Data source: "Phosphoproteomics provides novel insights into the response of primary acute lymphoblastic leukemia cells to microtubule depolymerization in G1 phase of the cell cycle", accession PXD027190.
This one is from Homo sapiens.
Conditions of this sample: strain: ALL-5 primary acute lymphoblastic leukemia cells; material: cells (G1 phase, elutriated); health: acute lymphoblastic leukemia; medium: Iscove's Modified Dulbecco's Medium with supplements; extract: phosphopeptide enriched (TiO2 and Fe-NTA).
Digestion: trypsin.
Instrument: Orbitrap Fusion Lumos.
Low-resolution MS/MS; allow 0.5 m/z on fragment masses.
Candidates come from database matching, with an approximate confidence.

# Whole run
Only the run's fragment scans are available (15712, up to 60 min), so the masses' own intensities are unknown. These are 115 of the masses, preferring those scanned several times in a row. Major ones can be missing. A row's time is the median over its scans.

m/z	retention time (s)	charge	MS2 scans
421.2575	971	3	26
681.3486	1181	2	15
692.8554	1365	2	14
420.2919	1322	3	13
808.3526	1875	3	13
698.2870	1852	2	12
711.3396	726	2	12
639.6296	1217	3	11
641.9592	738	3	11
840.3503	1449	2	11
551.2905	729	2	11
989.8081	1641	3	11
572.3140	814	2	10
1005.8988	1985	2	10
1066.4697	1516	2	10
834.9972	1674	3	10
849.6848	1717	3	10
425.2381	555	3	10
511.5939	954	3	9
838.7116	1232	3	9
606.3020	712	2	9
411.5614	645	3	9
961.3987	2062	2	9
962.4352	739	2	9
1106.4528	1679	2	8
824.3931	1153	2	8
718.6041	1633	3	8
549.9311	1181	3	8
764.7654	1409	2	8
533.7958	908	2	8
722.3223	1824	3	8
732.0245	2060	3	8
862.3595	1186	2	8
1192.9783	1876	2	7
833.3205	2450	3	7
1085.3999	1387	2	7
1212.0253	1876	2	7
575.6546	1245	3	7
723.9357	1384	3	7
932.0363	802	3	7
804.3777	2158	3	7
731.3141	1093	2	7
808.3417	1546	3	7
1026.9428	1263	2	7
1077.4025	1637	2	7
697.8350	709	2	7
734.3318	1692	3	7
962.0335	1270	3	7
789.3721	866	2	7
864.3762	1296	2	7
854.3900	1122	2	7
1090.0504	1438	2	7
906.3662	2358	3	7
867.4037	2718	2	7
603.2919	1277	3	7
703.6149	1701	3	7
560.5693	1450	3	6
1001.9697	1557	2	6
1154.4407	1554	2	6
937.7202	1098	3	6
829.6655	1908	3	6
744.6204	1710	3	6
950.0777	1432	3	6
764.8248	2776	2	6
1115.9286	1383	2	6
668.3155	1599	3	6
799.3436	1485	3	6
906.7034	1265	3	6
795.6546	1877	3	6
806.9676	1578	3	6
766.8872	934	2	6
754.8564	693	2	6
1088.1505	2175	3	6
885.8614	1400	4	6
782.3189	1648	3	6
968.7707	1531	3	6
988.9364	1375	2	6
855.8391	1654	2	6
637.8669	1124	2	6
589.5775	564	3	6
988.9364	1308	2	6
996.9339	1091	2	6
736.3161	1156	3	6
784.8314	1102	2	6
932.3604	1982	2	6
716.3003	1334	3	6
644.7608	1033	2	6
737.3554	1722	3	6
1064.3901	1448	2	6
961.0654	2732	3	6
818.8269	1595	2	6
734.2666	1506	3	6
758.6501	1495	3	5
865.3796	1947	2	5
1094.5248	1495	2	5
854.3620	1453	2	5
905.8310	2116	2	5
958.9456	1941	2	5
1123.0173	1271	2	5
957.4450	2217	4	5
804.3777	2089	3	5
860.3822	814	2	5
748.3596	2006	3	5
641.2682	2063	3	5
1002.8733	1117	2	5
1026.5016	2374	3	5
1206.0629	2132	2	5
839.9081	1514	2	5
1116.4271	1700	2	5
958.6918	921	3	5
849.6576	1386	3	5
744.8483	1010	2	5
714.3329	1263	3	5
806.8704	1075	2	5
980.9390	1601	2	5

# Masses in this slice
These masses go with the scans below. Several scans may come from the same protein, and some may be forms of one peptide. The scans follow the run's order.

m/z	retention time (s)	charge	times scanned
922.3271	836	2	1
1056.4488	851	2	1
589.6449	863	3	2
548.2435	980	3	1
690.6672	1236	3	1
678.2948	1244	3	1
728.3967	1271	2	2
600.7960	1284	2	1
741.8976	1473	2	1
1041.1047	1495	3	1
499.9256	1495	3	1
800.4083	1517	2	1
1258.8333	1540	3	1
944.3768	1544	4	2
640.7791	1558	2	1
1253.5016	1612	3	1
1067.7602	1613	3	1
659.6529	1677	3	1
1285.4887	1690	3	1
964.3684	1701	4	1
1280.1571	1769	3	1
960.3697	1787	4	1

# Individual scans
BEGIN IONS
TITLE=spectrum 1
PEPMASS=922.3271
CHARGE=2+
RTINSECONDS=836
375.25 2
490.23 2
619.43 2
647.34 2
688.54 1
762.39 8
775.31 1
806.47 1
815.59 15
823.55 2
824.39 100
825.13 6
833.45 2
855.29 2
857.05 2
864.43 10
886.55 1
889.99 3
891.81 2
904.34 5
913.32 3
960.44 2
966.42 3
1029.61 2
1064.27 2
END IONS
Peak identities: 375.25 is y3 +EAR, 647.34 is b5, 762.39 is b6 +D, 855.29 is y7-H3PO4, 960.44 is b8-H3PO4, 913.32 is precursor-H2O^2+
Shortlist:
1) [+229.1629]-SGSGEDES[+79.9663]S[+79.9663]EDEAR - 85%

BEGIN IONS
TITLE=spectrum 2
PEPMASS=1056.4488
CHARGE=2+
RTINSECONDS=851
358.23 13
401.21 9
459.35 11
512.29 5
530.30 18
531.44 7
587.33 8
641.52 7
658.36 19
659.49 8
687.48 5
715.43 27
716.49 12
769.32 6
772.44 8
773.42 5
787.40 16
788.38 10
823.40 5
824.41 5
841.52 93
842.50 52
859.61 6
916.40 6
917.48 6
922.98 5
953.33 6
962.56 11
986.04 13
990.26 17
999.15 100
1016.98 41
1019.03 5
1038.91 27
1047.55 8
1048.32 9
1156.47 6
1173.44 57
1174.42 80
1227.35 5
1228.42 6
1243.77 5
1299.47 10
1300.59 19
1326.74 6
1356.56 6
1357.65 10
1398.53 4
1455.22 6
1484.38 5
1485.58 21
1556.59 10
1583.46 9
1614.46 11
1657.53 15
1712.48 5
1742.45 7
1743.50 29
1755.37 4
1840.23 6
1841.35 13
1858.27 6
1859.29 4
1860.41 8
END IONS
Peak identities: 401.21 is y3 +EPR, 658.36 is y5 +QE, 787.40 is y6 +E, 916.40 is y7 +E, 1173.44 is y9 +PC[+57.0215], 358.23 is b1 +[+229.1629]-Q, 459.35 is b2 +T, 587.33 is b4 +AG, 715.43 is b5 +Q, 772.44 is b6 +G, 769.32 is y6-H2O, 1156.47 is y9-NH3, 1299.47 is y11-H3PO4, 841.52 is b7-H3PO4, 1356.56 is b11-H3PO4, 687.48 is a5, 530.30 is y4 or b3, 1047.55 is precursor-H2O^2+, 1048.32 is precursor-NH3^2+, 659.49 is y5 13C, 716.49 is b5 13C, 788.38 is y6 13C, 842.50 is b7-H3PO4 13C
Shortlist:
1) [+229.1629]-QTAGQGS[+79.9663]PC[+57.0215]EEQEEPR - 99%

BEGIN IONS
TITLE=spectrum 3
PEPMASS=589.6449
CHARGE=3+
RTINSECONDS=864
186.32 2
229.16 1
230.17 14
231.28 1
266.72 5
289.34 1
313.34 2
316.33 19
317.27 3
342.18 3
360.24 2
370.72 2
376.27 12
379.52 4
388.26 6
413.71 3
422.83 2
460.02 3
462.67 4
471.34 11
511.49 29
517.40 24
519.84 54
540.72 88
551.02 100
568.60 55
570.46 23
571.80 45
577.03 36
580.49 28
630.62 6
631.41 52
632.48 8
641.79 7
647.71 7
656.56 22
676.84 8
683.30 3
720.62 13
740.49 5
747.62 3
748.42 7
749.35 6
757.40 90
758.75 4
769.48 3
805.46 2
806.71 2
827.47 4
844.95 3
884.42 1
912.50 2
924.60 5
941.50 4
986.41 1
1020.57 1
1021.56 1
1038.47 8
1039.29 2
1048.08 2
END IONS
Peak identities: 376.27 is y1 +K[+229.1629], 266.72 is y2^2+ +R, 388.26 is b2 +[+229.1629]-SA, 517.40 is b3 +E, 912.50 is b7, 757.40 is y5-H3PO4, 924.60 is y6-H2O, 471.34 is y7-H3PO4^2+, 511.49 is y7-H2O^2+, 577.03 is y9-H3PO4^2+, 676.84 is y11-H3PO4^2+, 647.71 is b11-H3PO4^2+, 316.33 is y3^2+ or b4^2+, 519.84 is b9-H3PO4^2+ or y8-H3PO4^2+, 568.60 is b9^2+ or y8^2+, 631.41 is y3 or b4
Shortlist:
1) [+229.1629]-SAENPPSGS[+79.9663]VRK[+229.1629] - 95%

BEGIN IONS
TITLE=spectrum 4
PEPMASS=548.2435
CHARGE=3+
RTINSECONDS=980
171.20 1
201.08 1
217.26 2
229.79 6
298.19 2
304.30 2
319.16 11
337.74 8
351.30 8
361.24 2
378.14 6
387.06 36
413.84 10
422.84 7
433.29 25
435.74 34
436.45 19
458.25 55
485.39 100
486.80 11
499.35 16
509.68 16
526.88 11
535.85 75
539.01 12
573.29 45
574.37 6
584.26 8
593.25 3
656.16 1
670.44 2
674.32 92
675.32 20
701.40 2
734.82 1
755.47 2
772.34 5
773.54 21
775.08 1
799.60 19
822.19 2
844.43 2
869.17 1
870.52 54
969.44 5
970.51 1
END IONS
Peak identities: 458.25 is y4, 229.79 is y4^2+, 573.29 is y5 +D, 674.32 is y6 +T, 337.74 is y6^2+, 773.54 is y7 +V, 422.84 is y8^2+ +A, 799.60 is b5, 870.52 is b6 +A, 435.74 is b6^2+, 969.44 is b7 +V, 485.39 is b7^2+, 535.85 is b8^2+ +T, 755.47 is y7-H2O, 378.14 is y7-H2O^2+, 413.84 is y8-H2O^2+, 701.40 is b5-H3PO4, 351.30 is b5-H3PO4^2+, 772.34 is b6-H3PO4, 486.80 is b8-H3PO4^2+, 526.88 is b8-H2O^2+, 584.26 is b9-H2O^2+, 387.06 is b6-H3PO4^2+ or y7^2+, 574.37 is y5 13C, 675.32 is y6 13C, 970.51 is b7 13C
Shortlist:
1) [+229.1629]-SGS[+79.9663]EEAVTDPGER - 55%
2) [+229.1629]-S[+79.9663]GSEEAVTDPGER - 45%

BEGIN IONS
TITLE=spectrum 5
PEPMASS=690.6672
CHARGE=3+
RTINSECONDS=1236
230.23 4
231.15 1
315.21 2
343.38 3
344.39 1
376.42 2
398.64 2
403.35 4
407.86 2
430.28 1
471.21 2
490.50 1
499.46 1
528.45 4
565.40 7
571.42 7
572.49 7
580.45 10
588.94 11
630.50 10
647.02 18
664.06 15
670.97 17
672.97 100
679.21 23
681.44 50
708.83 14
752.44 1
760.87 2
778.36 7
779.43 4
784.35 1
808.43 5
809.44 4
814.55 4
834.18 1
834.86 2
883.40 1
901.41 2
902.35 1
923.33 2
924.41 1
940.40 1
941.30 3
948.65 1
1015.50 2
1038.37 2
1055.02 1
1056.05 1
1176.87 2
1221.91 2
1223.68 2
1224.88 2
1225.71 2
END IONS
Peak identities: 403.35 is y3 +NNR, 664.06 is y5 +NM[+15.9949], 778.36 is y6 +N, 941.30 is y7 +Y, 528.45 is y8^2+ +N, 343.38 is b1 +[+229.1629]-I, 814.55 is b6, 901.41 is b7 +S, 565.40 is b9^2+ +NN, 647.02 is b10^2+ +Y, 760.87 is b12^2+ +NN, 923.33 is y7-H2O, 1038.37 is y8-NH3, 779.43 is y6 13C, 902.35 is b7 13C, 924.41 is y7-H2O 13C
Shortlist:
1) [+229.1629]-ISPSSLSNNYNNM[+15.9949]NNR - 90%

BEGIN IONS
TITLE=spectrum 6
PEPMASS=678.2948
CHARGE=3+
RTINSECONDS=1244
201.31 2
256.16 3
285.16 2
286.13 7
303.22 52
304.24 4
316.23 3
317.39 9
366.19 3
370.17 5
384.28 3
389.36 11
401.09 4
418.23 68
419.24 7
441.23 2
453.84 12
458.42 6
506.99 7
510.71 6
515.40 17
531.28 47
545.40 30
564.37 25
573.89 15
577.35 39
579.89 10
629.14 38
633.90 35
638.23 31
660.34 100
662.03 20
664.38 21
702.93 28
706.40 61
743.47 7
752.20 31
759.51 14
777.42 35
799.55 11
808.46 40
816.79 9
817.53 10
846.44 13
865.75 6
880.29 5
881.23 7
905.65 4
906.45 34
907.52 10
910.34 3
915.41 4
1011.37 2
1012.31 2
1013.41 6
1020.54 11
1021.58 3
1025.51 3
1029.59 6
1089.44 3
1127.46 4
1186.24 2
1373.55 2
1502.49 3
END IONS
Peak identities: 303.22 is y2 +QR, 418.23 is y3 +D, 531.28 is y4 +L, 660.34 is y5 +E, 846.44 is y7 +GE, 1013.41 is y8 +S[+79.9663], 1127.46 is y9 +N, 564.37 is y9^2+, 629.14 is y10^2+ +E, 664.38 is y11^2+ +A, 317.39 is b1 +[+229.1629]-S, 577.35 is b3 +PY, 706.40 is b4 +E, 777.42 is b5 +A, 389.36 is b5^2+, 906.45 is b6 +E, 453.84 is b6^2+, 1020.54 is b7 +N, 510.71 is b7^2+, 1373.55 is b10 +S[+79.9663]GE, 1502.49 is b11 +E, 752.20 is b11^2+, 808.46 is b12^2+ +L, 285.16 is y2-H2O, 286.13 is y2-NH3, 915.41 is y8-H3PO4, 458.42 is y8-H3PO4^2+, 1029.59 is y9-H3PO4, 515.40 is y9-H3PO4^2+, 579.89 is y10-H3PO4^2+, 1089.44 is b8-H3PO4, 545.40 is b8-H3PO4^2+, 573.89 is b9-H3PO4^2+, 638.23 is b10-H3PO4^2+, 702.93 is b11-H3PO4^2+, 799.55 is b12-H2O^2+, 816.79 is b13-H3PO4^2+, 759.51 is b12-H3PO4^2+ or b5-H2O, 419.24 is y3 13C, 907.52 is b6 13C, 1021.58 is b7 13C
Shortlist:
1) [+229.1629]-SPYEAENS[+79.9663]GEELDQR - 99%

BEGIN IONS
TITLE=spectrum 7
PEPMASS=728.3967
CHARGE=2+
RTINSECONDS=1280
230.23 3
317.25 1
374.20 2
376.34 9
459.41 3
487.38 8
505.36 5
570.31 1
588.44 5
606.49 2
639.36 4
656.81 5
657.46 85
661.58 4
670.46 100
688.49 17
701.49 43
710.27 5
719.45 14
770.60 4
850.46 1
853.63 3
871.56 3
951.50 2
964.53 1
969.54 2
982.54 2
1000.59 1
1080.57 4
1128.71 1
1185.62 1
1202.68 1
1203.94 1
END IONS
Peak identities: 376.34 is y1 +K[+229.1629], 505.36 is y2 +E, 701.49 is y4 +PV, 317.25 is b1 +[+229.1629]-S, 374.20 is b2 +G, 487.38 is b3 +I, 588.44 is b4 +T, 1080.57 is b8, 770.60 is y5-H3PO4, 850.46 is y5-H2O, 871.56 is y6-H3PO4, 657.46 is b5-H3PO4, 853.63 is b7-H3PO4, 982.54 is b8-H3PO4, 459.41 is a3, 719.45 is precursor-H2O^2+
Shortlist:
1) [+229.1629]-SGITS[+79.9663]PVEK[+229.1629] - 99%

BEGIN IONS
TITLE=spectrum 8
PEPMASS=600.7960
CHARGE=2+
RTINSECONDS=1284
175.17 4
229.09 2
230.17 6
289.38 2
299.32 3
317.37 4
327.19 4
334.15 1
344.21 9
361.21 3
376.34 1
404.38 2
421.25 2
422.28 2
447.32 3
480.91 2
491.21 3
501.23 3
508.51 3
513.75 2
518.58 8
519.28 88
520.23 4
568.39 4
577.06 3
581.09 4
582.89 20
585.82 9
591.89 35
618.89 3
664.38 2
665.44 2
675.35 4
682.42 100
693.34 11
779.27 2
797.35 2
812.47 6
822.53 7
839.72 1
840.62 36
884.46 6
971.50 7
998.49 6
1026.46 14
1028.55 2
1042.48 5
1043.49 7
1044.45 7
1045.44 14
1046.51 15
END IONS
Peak identities: 175.17 is y1 +R, 361.21 is y2 +W, 682.42 is y5 +SSF, 797.35 is y6 +D, 884.46 is y7 +S, 317.37 is b1 +[+229.1629]-S, 404.38 is b2 +S, 519.28 is b3 +D, 693.34 is b5 +SS, 840.62 is b6 +F, 1026.46 is b7 +W, 344.21 is y2-NH3, 664.38 is y5-H2O, 501.23 is b3-H2O, 675.35 is b5-H2O, 822.53 is b6-H2O, 376.34 is a2, 812.47 is a6, 998.49 is a7, 591.89 is precursor-H2O^2+, 520.23 is b3 13C
Shortlist:
1) [+229.1629]-SSDSSFWR - 99%

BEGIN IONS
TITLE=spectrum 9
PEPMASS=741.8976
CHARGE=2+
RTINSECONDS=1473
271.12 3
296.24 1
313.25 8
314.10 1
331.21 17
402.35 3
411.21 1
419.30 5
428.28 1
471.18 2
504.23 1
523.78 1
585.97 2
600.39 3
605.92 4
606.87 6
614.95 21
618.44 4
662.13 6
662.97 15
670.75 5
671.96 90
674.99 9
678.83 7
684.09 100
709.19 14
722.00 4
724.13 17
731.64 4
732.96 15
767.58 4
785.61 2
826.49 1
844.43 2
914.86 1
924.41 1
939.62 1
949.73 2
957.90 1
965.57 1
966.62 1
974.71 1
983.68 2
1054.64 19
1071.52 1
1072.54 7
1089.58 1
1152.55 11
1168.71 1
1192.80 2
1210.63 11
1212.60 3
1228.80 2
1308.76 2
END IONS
Peak identities: 331.21 is y2 +RR, 671.96 is y5 +LLD, 785.61 is y6 +L, 1072.54 is y9 +ASE, 1152.55 is b8, 313.25 is y2-H2O, 767.58 is y6-H2O, 471.18 is b3-H3PO4, 600.39 is b4-H3PO4, 826.49 is b6-H3PO4, 939.62 is b7-H3PO4, 1210.63 is b9-H3PO4, 605.92 is b9-H3PO4^2+, 1054.64 is b8-H3PO4 or y9-H2O, 732.96 is precursor-H2O^2+
Shortlist:
1) [+229.1629]-T[+79.9663]ASELLLDRR - 90%
2) [+229.1629]-TAS[+79.9663]ELLLDRR - 10%

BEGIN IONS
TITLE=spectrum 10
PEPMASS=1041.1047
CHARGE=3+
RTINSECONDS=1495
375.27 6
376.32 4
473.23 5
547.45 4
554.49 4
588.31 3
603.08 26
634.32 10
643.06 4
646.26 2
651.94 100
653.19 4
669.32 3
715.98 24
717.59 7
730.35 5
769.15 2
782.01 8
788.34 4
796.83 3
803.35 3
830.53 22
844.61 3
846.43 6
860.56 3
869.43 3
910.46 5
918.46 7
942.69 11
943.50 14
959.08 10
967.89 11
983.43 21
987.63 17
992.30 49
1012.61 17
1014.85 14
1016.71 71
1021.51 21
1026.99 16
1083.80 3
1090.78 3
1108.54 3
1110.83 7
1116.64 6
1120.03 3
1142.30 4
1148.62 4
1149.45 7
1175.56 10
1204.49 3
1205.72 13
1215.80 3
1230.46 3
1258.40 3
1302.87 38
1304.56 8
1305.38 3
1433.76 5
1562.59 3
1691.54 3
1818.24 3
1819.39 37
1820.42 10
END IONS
Peak identities: 547.45 is y5, 634.32 is y6 +S, 830.53 is y8 +PV, 1108.54 is y10 +PT[+79.9663], 1205.72 is y11 +P, 1302.87 is y12 +P, 651.94 is y12^2+, 715.98 is y13^2+ +Q, 788.34 is b4, 1175.56 is b7 +EEE, 1304.56 is b8 +E, 1433.76 is b9 +E, 1562.59 is b10 +E, 782.01 is b10^2+, 1691.54 is b11 +E, 910.46 is b12^2+ +Q, 959.08 is b13^2+ +P, 473.23 is y4-NH3, 554.49 is y11-H3PO4^2+, 603.08 is y12-H3PO4^2+, 860.56 is y16-H3PO4^2+, 1305.38 is b8 13C
Shortlist:
1) [+229.1629]-WENEEEEEEEEQPPPT[+79.9663]PVSGEEGR - 98%

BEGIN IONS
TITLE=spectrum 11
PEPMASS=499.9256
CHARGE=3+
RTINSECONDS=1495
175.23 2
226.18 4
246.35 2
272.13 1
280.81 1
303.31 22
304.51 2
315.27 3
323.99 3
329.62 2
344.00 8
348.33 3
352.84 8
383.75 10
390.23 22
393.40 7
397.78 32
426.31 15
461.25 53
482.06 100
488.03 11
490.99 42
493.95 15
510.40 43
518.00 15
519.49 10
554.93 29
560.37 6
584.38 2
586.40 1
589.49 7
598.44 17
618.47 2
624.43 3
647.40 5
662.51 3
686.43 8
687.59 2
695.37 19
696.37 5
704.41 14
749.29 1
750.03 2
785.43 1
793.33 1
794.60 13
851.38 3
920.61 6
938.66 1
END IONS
Peak identities: 303.31 is y3 +GAR, 390.23 is y4 +S, 461.25 is y5 +A, 560.37 is y6 +V, 647.40 is y7 +S, 704.41 is y8 +G, 352.84 is y8^2+, 624.43 is b4, 695.37 is b5 +A, 397.78 is b6^2+ +V, 851.38 is b7 +G, 426.31 is b7^2+, 519.49 is b9^2+ +SV, 554.93 is b10^2+ +A, 598.44 is b11^2+ +S, 662.51 is b13^2+ +GA, 315.27 is y7-H2O^2+, 686.43 is y8-H2O, 393.40 is y9-H2O^2+, 589.49 is b11-H2O^2+, 510.40 is b2 or b9-H2O^2+, 493.95 is precursor-H2O^3+, 687.59 is y8-H2O 13C
Shortlist:
1) [+229.1629]-S[+79.9663]LGGAVGSVASGAR - 99%

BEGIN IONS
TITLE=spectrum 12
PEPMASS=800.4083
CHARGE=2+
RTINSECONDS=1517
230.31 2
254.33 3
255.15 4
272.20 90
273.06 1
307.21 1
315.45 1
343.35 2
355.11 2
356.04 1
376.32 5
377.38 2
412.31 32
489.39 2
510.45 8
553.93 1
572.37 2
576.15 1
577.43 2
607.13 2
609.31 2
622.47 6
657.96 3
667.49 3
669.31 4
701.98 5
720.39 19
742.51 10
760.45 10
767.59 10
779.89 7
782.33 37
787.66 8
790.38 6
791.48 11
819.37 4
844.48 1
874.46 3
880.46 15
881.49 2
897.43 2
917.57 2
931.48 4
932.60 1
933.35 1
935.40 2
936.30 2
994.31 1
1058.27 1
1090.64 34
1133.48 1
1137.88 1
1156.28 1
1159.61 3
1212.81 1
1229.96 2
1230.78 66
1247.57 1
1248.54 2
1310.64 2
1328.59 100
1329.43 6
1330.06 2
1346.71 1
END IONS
Peak identities: 272.20 is y2 +PR, 669.31 is y7, 880.46 is y10 +PGG, 1090.64 is y12 +PL, 343.35 is b1 +[+229.1629]-L, 510.45 is b2 +S[+79.9663], 720.39 is b4 +PL, 874.46 is b6 +PG, 931.48 is b7 +G, 1328.59 is b12, 255.15 is y2-NH3, 1159.61 is y13-H3PO4, 412.31 is b2-H3PO4, 622.47 is b4-H3PO4, 1230.78 is b12-H3PO4, 1310.64 is b12-H2O, 791.48 is precursor-H2O^2+, 881.49 is y10 13C, 932.60 is b7 13C, 1329.43 is b12 13C
Shortlist:
1) [+229.1629]-LS[+79.9663]PLPGGPGAGDPR - 99%

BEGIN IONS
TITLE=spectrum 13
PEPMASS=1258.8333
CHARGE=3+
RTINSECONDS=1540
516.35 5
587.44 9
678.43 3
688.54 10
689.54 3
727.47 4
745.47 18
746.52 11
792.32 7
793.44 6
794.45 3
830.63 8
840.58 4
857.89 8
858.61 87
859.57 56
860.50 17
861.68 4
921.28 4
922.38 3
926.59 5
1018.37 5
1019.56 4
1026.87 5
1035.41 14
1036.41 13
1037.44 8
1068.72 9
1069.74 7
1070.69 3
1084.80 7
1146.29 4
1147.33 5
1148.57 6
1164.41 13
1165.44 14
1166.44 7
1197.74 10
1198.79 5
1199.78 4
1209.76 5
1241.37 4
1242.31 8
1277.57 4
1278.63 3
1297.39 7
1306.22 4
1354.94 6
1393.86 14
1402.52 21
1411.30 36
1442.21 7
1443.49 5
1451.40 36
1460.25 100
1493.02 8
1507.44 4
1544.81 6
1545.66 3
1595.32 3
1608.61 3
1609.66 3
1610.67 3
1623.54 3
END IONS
Peak identities: 678.43 is y5, 792.32 is y6 +N, 921.28 is y7 +E, 1035.41 is y8 +N, 1164.41 is y9 +E, 1277.57 is y10 +I, 1148.57 is y19^2+, 516.35 is b4, 587.44 is b5 +A, 688.54 is b6 +T, 745.47 is b7 +G, 858.61 is b8 +I, 1068.72 is b10 +PL, 1197.74 is b11 +E, 1306.22 is b23^2+, 1018.37 is y8-NH3, 727.47 is b7-H2O, 840.58 is b8-H2O, 689.54 is b6 13C, 746.52 is b7 13C, 859.57 is b8 13C, 922.38 is y7 13C, 1019.56 is y8-NH3 13C, 1069.74 is b10 13C, 1198.79 is b11 13C, 1278.63 is y10 13C
Shortlist:
1) [+229.1629]-GASAATGIPLES[+79.9663]DEDSNDNDNDIENENC[+57.0215]M[+15.9949]HTN - 65%
2) [+229.1629]-GASAATGIPLESDEDS[+79.9663]NDNDNDIENENC[+57.0215]M[+15.9949]HTN - 25%

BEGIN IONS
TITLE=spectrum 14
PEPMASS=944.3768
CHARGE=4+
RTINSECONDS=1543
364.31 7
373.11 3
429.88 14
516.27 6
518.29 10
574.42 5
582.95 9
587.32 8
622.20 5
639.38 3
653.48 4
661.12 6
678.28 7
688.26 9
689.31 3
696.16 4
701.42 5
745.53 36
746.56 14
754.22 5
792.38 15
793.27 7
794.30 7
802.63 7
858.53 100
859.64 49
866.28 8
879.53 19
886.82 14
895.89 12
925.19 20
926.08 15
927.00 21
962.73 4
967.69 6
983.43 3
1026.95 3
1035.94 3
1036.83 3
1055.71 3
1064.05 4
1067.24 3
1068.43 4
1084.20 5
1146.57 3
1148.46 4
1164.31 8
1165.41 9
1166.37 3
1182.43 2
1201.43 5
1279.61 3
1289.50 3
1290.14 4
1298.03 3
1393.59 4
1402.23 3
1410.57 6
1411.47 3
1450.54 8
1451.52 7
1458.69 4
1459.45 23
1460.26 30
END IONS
Peak identities: 518.29 is y4, 678.28 is y5 +C[+57.0215], 792.38 is y6 +N, 1164.31 is y9 +ENE, 582.95 is y9^2+, 639.38 is y10^2+ +I, 1084.20 is y18^2+, 1148.46 is y19^2+ +E, 1289.50 is y21^2+ +S[+79.9663]D, 1459.45 is y24^2+ +PLE, 516.27 is b4, 587.32 is b5 +A, 688.26 is b6 +T, 745.53 is b7 +G, 858.53 is b8 +I, 429.88 is b8^2+, 689.31 is b6 13C, 746.56 is b7 13C, 793.27 is y6 13C, 859.64 is b8 13C
Shortlist:
1) [+229.1629]-GASAATGIPLES[+79.9663]DEDSNDNDNDIENENC[+57.0215]M[+15.9949]HTN - 70%
2) [+229.1629]-GASAATGIPLESDEDS[+79.9663]NDNDNDIENENC[+57.0215]M[+15.9949]HTN - 30%

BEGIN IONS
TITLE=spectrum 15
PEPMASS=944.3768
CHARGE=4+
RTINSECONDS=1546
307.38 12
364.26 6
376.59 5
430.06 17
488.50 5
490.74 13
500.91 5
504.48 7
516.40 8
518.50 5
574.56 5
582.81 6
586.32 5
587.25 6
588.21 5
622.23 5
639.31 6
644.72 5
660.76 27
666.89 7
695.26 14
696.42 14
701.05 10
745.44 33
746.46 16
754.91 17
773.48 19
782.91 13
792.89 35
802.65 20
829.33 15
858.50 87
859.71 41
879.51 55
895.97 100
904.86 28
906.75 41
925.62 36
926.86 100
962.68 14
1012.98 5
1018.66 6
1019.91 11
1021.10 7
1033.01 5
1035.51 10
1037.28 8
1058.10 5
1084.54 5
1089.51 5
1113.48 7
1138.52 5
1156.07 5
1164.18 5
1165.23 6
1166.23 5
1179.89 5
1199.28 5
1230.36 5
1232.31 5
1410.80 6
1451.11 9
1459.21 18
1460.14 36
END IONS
Peak identities: 1035.51 is y8, 582.81 is y9^2+ +E, 639.31 is y10^2+ +I, 1459.21 is y24^2+, 516.40 is b4, 587.25 is b5 +A, 745.44 is b7 +TG, 858.50 is b8 +I, 430.06 is b8^2+, 962.68 is b17^2+ or b26-H3PO4^3+, 746.46 is b7 13C
Shortlist:
1) [+229.1629]-GASAATGIPLES[+79.9663]DEDSNDNDNDIENENC[+57.0215]M[+15.9949]HTN - 50%
2) [+229.1629]-GASAATGIPLESDEDS[+79.9663]NDNDNDIENENC[+57.0215]M[+15.9949]HTN - 35%

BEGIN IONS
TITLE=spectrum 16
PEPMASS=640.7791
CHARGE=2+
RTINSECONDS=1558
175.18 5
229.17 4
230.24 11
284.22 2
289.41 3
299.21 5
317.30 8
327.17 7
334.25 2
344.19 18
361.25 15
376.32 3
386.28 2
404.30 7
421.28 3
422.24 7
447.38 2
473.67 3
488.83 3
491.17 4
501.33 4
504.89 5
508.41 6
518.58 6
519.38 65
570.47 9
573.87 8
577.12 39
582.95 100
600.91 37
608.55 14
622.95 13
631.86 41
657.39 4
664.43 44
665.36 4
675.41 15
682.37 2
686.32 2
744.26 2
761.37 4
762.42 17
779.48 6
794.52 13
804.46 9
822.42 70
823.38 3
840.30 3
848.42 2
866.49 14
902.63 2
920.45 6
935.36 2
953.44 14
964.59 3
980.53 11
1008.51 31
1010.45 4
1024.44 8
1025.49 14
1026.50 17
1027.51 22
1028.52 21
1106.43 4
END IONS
Compared with scan 8, this peptide measures about 79.97 Da heavier. Shared peaks include that scan's b1, b2, b3, y1 and y2. Shifted by that mass: that scan's b6 to 920.45, b7 to 1106.43, y5 to 762.42, y7 to 964.59.
Peak identities: 175.18 is y1 +R, 361.25 is y2 +W, 508.41 is y3 +F, 762.42 is y5 +S[+79.9663]S, 964.59 is y7 +SD, 317.30 is b1 +[+229.1629]-S, 404.30 is b2 +S, 519.38 is b3 +D, 686.32 is b4 +S[+79.9663], 920.45 is b6 +SF, 1106.43 is b7 +W, 344.19 is y2-NH3, 664.43 is y5-H3PO4, 779.48 is y6-H3PO4, 866.49 is y7-H3PO4, 386.28 is b2-H2O, 501.33 is b3-H2O, 675.41 is b5-H3PO4, 822.42 is b6-H3PO4, 902.63 is b6-H2O, 1008.51 is b7-H3PO4, 376.32 is a2, 631.86 is precursor-H2O^2+, 665.36 is y5-H3PO4 13C, 823.38 is b6-H3PO4 13C
Shortlist:
1) [+229.1629]-SSDS[+79.9663]SFWR - 95%
2) [+229.1629]-SSDSS[+79.9663]FWR - 5%

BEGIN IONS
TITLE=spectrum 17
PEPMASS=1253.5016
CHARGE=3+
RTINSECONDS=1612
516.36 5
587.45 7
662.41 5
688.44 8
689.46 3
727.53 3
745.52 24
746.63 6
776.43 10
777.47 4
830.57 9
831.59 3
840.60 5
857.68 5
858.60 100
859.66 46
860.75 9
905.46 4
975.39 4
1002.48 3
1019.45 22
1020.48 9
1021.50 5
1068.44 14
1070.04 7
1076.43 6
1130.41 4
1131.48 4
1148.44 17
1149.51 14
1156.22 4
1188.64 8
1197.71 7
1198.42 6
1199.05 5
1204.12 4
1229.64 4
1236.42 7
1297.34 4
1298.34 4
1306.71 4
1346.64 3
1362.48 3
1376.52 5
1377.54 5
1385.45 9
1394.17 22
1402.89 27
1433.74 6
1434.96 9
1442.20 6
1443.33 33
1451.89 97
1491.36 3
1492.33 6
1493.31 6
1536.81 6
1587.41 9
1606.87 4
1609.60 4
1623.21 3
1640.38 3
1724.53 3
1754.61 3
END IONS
Peak identities: 662.41 is y5, 776.43 is y6 +N, 905.46 is y7 +E, 1019.45 is y8 +N, 1148.44 is y9 +E, 1376.52 is y11 +DI, 1402.89 is y23^2+, 516.36 is b4, 587.45 is b5 +A, 688.44 is b6 +T, 745.52 is b7 +G, 858.60 is b8 +I, 1197.71 is b11 +PLE, 1492.33 is b26^2+, 1002.48 is y8-NH3, 1130.41 is y9-H2O, 727.53 is b7-H2O, 840.60 is b8-H2O, 1068.44 is b19-H2O^2+, 1443.33 is b26-H3PO4^2+, 830.57 is a8, 689.46 is b6 13C, 746.63 is b7 13C, 777.47 is y6 13C, 859.66 is b8 13C, 1149.51 is y9 13C, 1377.54 is y11 13C
Shortlist:
1) [+229.1629]-GASAATGIPLES[+79.9663]DEDSNDNDNDIENENC[+57.0215]MHTN - 50%
2) [+229.1629]-GASAATGIPLESDEDS[+79.9663]NDNDNDIENENC[+57.0215]MHTN - 40%

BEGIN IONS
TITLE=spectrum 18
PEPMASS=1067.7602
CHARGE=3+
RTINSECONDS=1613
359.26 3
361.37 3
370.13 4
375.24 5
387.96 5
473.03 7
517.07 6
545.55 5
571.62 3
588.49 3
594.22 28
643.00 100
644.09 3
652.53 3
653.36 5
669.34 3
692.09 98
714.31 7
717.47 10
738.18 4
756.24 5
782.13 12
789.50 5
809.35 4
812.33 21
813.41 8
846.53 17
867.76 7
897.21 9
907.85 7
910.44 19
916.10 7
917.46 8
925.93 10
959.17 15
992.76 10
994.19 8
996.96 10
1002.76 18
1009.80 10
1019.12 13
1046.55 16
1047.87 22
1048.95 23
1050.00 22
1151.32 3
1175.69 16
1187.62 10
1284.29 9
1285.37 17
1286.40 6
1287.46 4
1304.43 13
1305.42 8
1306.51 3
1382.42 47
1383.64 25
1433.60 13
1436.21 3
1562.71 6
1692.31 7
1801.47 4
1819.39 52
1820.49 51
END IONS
Compared with scan 10, this peptide measures about 79.97 Da heavier. The peaks in common include scan 10's b7, b8, b9, b10 and b13^2+. Shifted by that mass, divided by the ion's charge: that scan's y6 to 714.31, y11 to 1285.37, y12 to 1382.42, y12^2+ to 692.09, y13^2+ to 756.24.
Peak identities: 361.37 is y3 +EGR, 714.31 is y6 +S[+79.9663]GE, 1285.37 is y11, 1382.42 is y12 +P, 692.09 is y12^2+, 756.24 is y13^2+ +Q, 917.46 is b5, 1046.55 is b6 +E, 1175.69 is b7 +E, 1304.43 is b8 +E, 1433.60 is b9 +E, 717.47 is b9^2+, 1562.71 is b10 +E, 846.53 is b11^2+ +E, 1819.39 is b12 +Q, 959.17 is b13^2+ +P, 812.33 is y8-H3PO4, 1187.62 is y11-H3PO4, 594.22 is y11-H3PO4^2+, 643.00 is y12-H3PO4^2+ or y11^2+, 910.44 is y8 or b12^2+, 1305.42 is b8 13C, 1820.49 is b12 13C
Shortlist:
1) [+229.1629]-WENEEEEEEEEQPPPT[+79.9663]PVS[+79.9663]GEEGR - 99%

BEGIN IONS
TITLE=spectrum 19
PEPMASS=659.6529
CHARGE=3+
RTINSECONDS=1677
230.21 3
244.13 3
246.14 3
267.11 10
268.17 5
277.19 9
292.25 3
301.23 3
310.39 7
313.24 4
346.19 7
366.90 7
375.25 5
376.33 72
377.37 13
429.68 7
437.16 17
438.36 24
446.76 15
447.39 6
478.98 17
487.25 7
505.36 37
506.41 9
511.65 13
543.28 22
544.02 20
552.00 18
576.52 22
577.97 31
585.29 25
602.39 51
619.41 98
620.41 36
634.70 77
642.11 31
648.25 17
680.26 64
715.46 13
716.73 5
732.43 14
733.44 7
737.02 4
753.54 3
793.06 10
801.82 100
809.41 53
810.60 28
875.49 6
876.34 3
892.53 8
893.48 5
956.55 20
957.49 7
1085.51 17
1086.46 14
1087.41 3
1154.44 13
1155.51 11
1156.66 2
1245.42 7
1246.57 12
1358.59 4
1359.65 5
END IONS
Peak identities: 376.33 is y1 +K[+229.1629], 505.36 is y2 +E, 619.41 is y3 +N, 310.39 is y3^2+, 732.43 is y4 +I, 366.90 is y4^2+, 892.53 is y5 +C[+57.0215], 446.76 is y5^2+, 511.65 is y6^2+ +E, 585.29 is y7^2+ +F, 809.41 is b5, 956.55 is b6 +F, 478.98 is b6^2+, 1085.51 is b7 +E, 543.28 is b7^2+, 1245.42 is b8 +C[+57.0215], 1358.59 is b9 +I, 737.02 is b10^2+ +N, 801.82 is b11^2+ +E, 602.39 is y3-NH3, 715.46 is y4-NH3, 875.49 is y5-NH3, 429.68 is b6-H3PO4^2+, 680.26 is b9^2+ or b4, 377.37 is y1 13C, 506.41 is y2 13C, 620.41 is y3 13C, 733.44 is y4 13C, 810.60 is b5 13C, 876.34 is y5-NH3 13C, 893.48 is y5 13C, 957.49 is b6 13C, 1086.46 is b7 13C, 1359.65 is b9 13C
Shortlist:
1) [+229.1629]-SS[+79.9663]PVEFEC[+57.0215]INEK[+229.1629] - 90%
2) [+229.1629]-S[+79.9663]SPVEFEC[+57.0215]INEK[+229.1629] - 10%

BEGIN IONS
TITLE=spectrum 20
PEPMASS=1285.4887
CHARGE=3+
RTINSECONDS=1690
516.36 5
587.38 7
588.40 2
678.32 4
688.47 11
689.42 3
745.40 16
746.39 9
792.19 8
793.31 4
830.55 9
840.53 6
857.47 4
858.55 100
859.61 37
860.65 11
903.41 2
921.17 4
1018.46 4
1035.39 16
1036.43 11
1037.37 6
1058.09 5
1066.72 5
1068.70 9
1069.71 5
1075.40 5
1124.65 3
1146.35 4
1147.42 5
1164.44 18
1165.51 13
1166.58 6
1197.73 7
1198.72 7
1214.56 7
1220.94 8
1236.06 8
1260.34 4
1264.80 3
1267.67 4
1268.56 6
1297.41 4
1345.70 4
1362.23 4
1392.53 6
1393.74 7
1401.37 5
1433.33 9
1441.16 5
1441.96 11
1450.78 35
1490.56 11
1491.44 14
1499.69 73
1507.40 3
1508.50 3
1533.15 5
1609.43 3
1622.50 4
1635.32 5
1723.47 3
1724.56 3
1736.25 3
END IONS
Peak identities: 678.32 is y5, 792.19 is y6 +N, 1035.39 is y8 +NE, 1164.44 is y9 +E, 1392.53 is y11 +DI, 1450.78 is y23^2+, 516.36 is b4, 587.38 is b5 +A, 688.47 is b6 +T, 745.40 is b7 +G, 858.55 is b8 +I, 1068.70 is b10 +PL, 1197.73 is b11 +E, 903.41 is y7-H2O, 1018.46 is y8-NH3, 1146.35 is y9-H2O, 1147.42 is y9-NH3, 840.53 is b8-H2O, 830.55 is a8, 588.40 is b5 13C, 689.42 is b6 13C, 746.39 is b7 13C, 793.31 is y6 13C, 859.61 is b8 13C, 1036.43 is y8 13C, 1069.71 is b10 13C, 1165.51 is y9 13C
Shortlist:
1) [+229.1629]-GASAATGIPLES[+79.9663]DEDS[+79.9663]NDNDNDIENENC[+57.0215]M[+15.9949]HTN - 90%

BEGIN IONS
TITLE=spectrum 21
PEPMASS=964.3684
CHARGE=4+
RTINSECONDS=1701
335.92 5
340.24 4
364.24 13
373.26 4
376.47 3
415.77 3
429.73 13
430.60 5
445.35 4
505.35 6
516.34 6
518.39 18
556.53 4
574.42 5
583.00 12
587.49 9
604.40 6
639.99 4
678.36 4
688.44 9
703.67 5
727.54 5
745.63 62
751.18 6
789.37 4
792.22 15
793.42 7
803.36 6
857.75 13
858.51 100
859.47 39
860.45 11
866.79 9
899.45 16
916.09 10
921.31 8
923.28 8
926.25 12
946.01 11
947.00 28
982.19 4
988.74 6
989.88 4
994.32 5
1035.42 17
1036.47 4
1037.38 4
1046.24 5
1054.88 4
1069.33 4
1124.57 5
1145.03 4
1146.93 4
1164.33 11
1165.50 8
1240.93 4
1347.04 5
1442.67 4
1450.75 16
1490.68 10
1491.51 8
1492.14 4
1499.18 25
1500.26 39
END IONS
The same neutral mass as scan 20, in a different charge state and at about the same time. Recurring here: that scan's b6, b7, b8, y5, y6, y8, y9 and y23^2+.
Peak identities: 678.36 is y5, 792.22 is y6 +N, 921.31 is y7 +E, 1035.42 is y8 +N, 1164.33 is y9 +E, 583.00 is y9^2+, 926.25 is y15^2+, 1450.75 is y23^2+, 1499.18 is y24^2+ +P, 445.35 is b3 +[+229.1629]-GAS, 516.34 is b4 +A, 587.49 is b5 +A, 688.44 is b6 +T, 745.63 is b7 +G, 858.51 is b8 +I, 429.73 is b8^2+, 946.01 is b16^2+, 727.54 is b7-H2O, 518.39 is y4 or y8^2+, 859.47 is b8 13C, 1036.47 is y8 13C, 1165.50 is y9 13C
Shortlist:
1) [+229.1629]-GASAATGIPLES[+79.9663]DEDS[+79.9663]NDNDNDIENENC[+57.0215]M[+15.9949]HTN - 90%

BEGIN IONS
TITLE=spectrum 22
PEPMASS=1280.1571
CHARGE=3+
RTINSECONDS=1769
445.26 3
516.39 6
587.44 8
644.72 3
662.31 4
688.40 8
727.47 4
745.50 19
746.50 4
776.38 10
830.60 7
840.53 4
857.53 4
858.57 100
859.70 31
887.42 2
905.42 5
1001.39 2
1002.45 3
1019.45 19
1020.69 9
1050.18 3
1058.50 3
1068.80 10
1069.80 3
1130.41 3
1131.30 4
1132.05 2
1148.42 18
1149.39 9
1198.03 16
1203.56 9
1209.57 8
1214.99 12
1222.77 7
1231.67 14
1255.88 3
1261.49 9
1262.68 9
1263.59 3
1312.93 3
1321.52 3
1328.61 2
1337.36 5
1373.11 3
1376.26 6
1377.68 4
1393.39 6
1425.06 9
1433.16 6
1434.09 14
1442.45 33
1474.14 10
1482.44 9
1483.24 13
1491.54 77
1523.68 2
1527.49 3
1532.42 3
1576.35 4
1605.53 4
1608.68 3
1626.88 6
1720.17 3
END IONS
Compared with scan 20, this peptide measures about 15.99 Da lighter. Shared peaks include scan 20's b4, b5, b6, b7 and b8. Shifted by that mass, divided by the ion's charge: scan 20's y5 to 662.31, y6 to 776.38, y8 to 1019.45, y9 to 1148.42, y23^2+ to 1442.45.
Peak identities: 662.31 is y5, 776.38 is y6 +N, 905.42 is y7 +E, 1019.45 is y8 +N, 1148.42 is y9 +E, 1261.49 is y10 +I, 1605.53 is y13 +DND, 1058.50 is y17^2+, 1321.52 is y21^2+, 1442.45 is y23^2+ +LE, 1576.35 is y26^2+ +GIP, 1626.88 is y27^2+ +T, 445.26 is b3 +[+229.1629]-GAS, 516.39 is b4 +A, 587.44 is b5 +A, 688.40 is b6 +T, 745.50 is b7 +G, 858.57 is b8 +I, 1608.68 is b14, 1532.42 is b26^2+, 887.42 is y7-H2O, 1001.39 is y8-H2O, 1002.45 is y8-NH3, 1130.41 is y9-H2O, 727.47 is b7-H2O, 840.53 is b8-H2O, 1483.24 is b26-H3PO4^2+, 830.60 is a8, 1068.80 is b10 or b19-H3PO4^2+, 746.50 is b7 13C, 859.70 is b8 13C, 1149.39 is y9 13C, 1262.68 is y10 13C
Shortlist:
1) [+229.1629]-GASAATGIPLES[+79.9663]DEDS[+79.9663]NDNDNDIENENC[+57.0215]MHTN - 99%

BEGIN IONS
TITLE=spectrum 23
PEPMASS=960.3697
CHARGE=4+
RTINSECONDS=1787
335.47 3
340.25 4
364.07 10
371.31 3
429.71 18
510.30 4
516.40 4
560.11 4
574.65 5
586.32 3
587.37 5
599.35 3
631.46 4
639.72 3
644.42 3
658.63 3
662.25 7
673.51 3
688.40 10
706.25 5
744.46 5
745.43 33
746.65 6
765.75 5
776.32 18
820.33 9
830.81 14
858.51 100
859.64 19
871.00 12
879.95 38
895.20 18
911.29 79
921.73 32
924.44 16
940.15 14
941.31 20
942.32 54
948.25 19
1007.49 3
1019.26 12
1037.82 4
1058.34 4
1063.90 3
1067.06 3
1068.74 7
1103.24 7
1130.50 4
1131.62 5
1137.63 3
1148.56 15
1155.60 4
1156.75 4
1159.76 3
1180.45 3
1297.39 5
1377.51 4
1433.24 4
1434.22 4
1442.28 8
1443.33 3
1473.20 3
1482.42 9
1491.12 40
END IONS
Same neutral mass as scan 22, at another charge and at about the same time. The peaks in common include that scan's b6, b7, b8, y5, y6, y8, y9 and y17^2+.
Peak identities: 371.31 is y3 +HTN, 662.25 is y5 +C[+57.0215]M, 776.32 is y6 +N, 1019.26 is y8 +NE, 510.30 is y8^2+, 1148.56 is y9 +E, 631.46 is y10^2+ +I, 1058.34 is y17^2+, 1180.45 is y19^2+ +ED, 1491.12 is y24^2+, 516.40 is b4, 587.37 is b5 +A, 688.40 is b6 +T, 745.43 is b7 +G, 858.51 is b8 +I, 429.71 is b8^2+, 1068.74 is b10 +PL, 1130.50 is y9-H2O, 1067.06 is y18-H3PO4^2+, 1131.62 is y19-H3PO4^2+, 340.25 is b2-H2O, 859.64 is b8 13C
Shortlist:
1) [+229.1629]-GASAATGIPLES[+79.9663]DEDS[+79.9663]NDNDNDIENENC[+57.0215]MHTN - 99%

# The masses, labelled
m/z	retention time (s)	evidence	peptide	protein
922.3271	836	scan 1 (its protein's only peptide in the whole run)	[+229.1629]-SGSGEDES[+79.9663]S[+79.9663]EDEAR	PAF1 (rests on one peptide)
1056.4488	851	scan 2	[+229.1629]-QTAGQGS[+79.9663]PC[+57.0215]EEQEEPR	KMT2D
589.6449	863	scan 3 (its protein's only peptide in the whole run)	[+229.1629]-SAENPPSGS[+79.9663]VRK[+229.1629]	MORF4L2 (rests on one peptide)
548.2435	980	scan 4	[+229.1629]-SGS[+79.9663]EEAVTDPGER (site uncertain)	PIEZO1
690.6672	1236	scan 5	[+229.1629]-ISPSSLSNNYNNM[+15.9949]NNR	USP15
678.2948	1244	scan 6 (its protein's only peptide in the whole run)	[+229.1629]-SPYEAENS[+79.9663]GEELDQR	MYNN (rests on one peptide)
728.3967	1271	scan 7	[+229.1629]-SGITS[+79.9663]PVEK[+229.1629]	KMT2D
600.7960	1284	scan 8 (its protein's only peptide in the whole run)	[+229.1629]-SSDSSFWR	TCL1A (rests on one peptide)
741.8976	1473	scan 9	[+229.1629]-T[+79.9663]ASELLLDRR (site uncertain)	PIEZO1
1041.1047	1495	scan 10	[+229.1629]-WENEEEEEEEEQPPPT[+79.9663]PVSGEEGR	HVCN1
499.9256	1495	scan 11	[+229.1629]-S[+79.9663]LGGAVGSVASGAR	ZNRF2
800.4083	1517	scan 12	[+229.1629]-LS[+79.9663]PLPGGPGAGDPR	NAB2
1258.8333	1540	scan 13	[+229.1629]-GASAATGIPLES[+79.9663]DEDSNDNDNDIENENC[+57.0215]M[+15.9949]HTN (site uncertain)	USP15
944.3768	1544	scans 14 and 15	[+229.1629]-GASAATGIPLES[+79.9663]DEDSNDNDNDIENENC[+57.0215]M[+15.9949]HTN (site uncertain)	USP15
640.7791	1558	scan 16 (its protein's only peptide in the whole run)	[+229.1629]-SSDS[+79.9663]SFWR (site uncertain)	TCL1A (rests on one peptide)
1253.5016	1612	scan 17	[+229.1629]-GASAATGIPLES[+79.9663]DEDSNDNDNDIENENC[+57.0215]MHTN (site uncertain)	USP15
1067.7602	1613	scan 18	[+229.1629]-WENEEEEEEEEQPPPT[+79.9663]PVS[+79.9663]GEEGR	HVCN1
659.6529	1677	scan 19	[+229.1629]-SS[+79.9663]PVEFEC[+57.0215]INEK[+229.1629] (site uncertain)	CPNE3
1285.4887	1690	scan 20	[+229.1629]-GASAATGIPLES[+79.9663]DEDS[+79.9663]NDNDNDIENENC[+57.0215]M[+15.9949]HTN	USP15
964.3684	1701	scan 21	[+229.1629]-GASAATGIPLES[+79.9663]DEDS[+79.9663]NDNDNDIENENC[+57.0215]M[+15.9949]HTN	USP15
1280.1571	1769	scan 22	[+229.1629]-GASAATGIPLES[+79.9663]DEDS[+79.9663]NDNDNDIENENC[+57.0215]MHTN	USP15
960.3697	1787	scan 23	[+229.1629]-GASAATGIPLES[+79.9663]DEDS[+79.9663]NDNDNDIENENC[+57.0215]MHTN	USP15

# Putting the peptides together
- Scans 2 and 7: 2 peptides of Histone-lysine N-methyltransferase 2D (KMT2D, O14686). These scans cover residues 1174-1189 and 2636-2644 of its 5537 residues.
- Scans 4 and 9: 2 peptides of Piezo-type mechanosensitive ion channel component 1 (PIEZO1, Q92508). These scans cover residues 1619-1631 and 1644-1653 of its 2521 residues.
- Scans 5, 13, 14, 15, 17, 20, 21, 22 and 23: 2 peptides of Ubiquitin carboxyl-terminal hydrolase 15 (USP15, Q9Y4E8). These scans cover residues 241-256 and 950-981 of its 981 residues.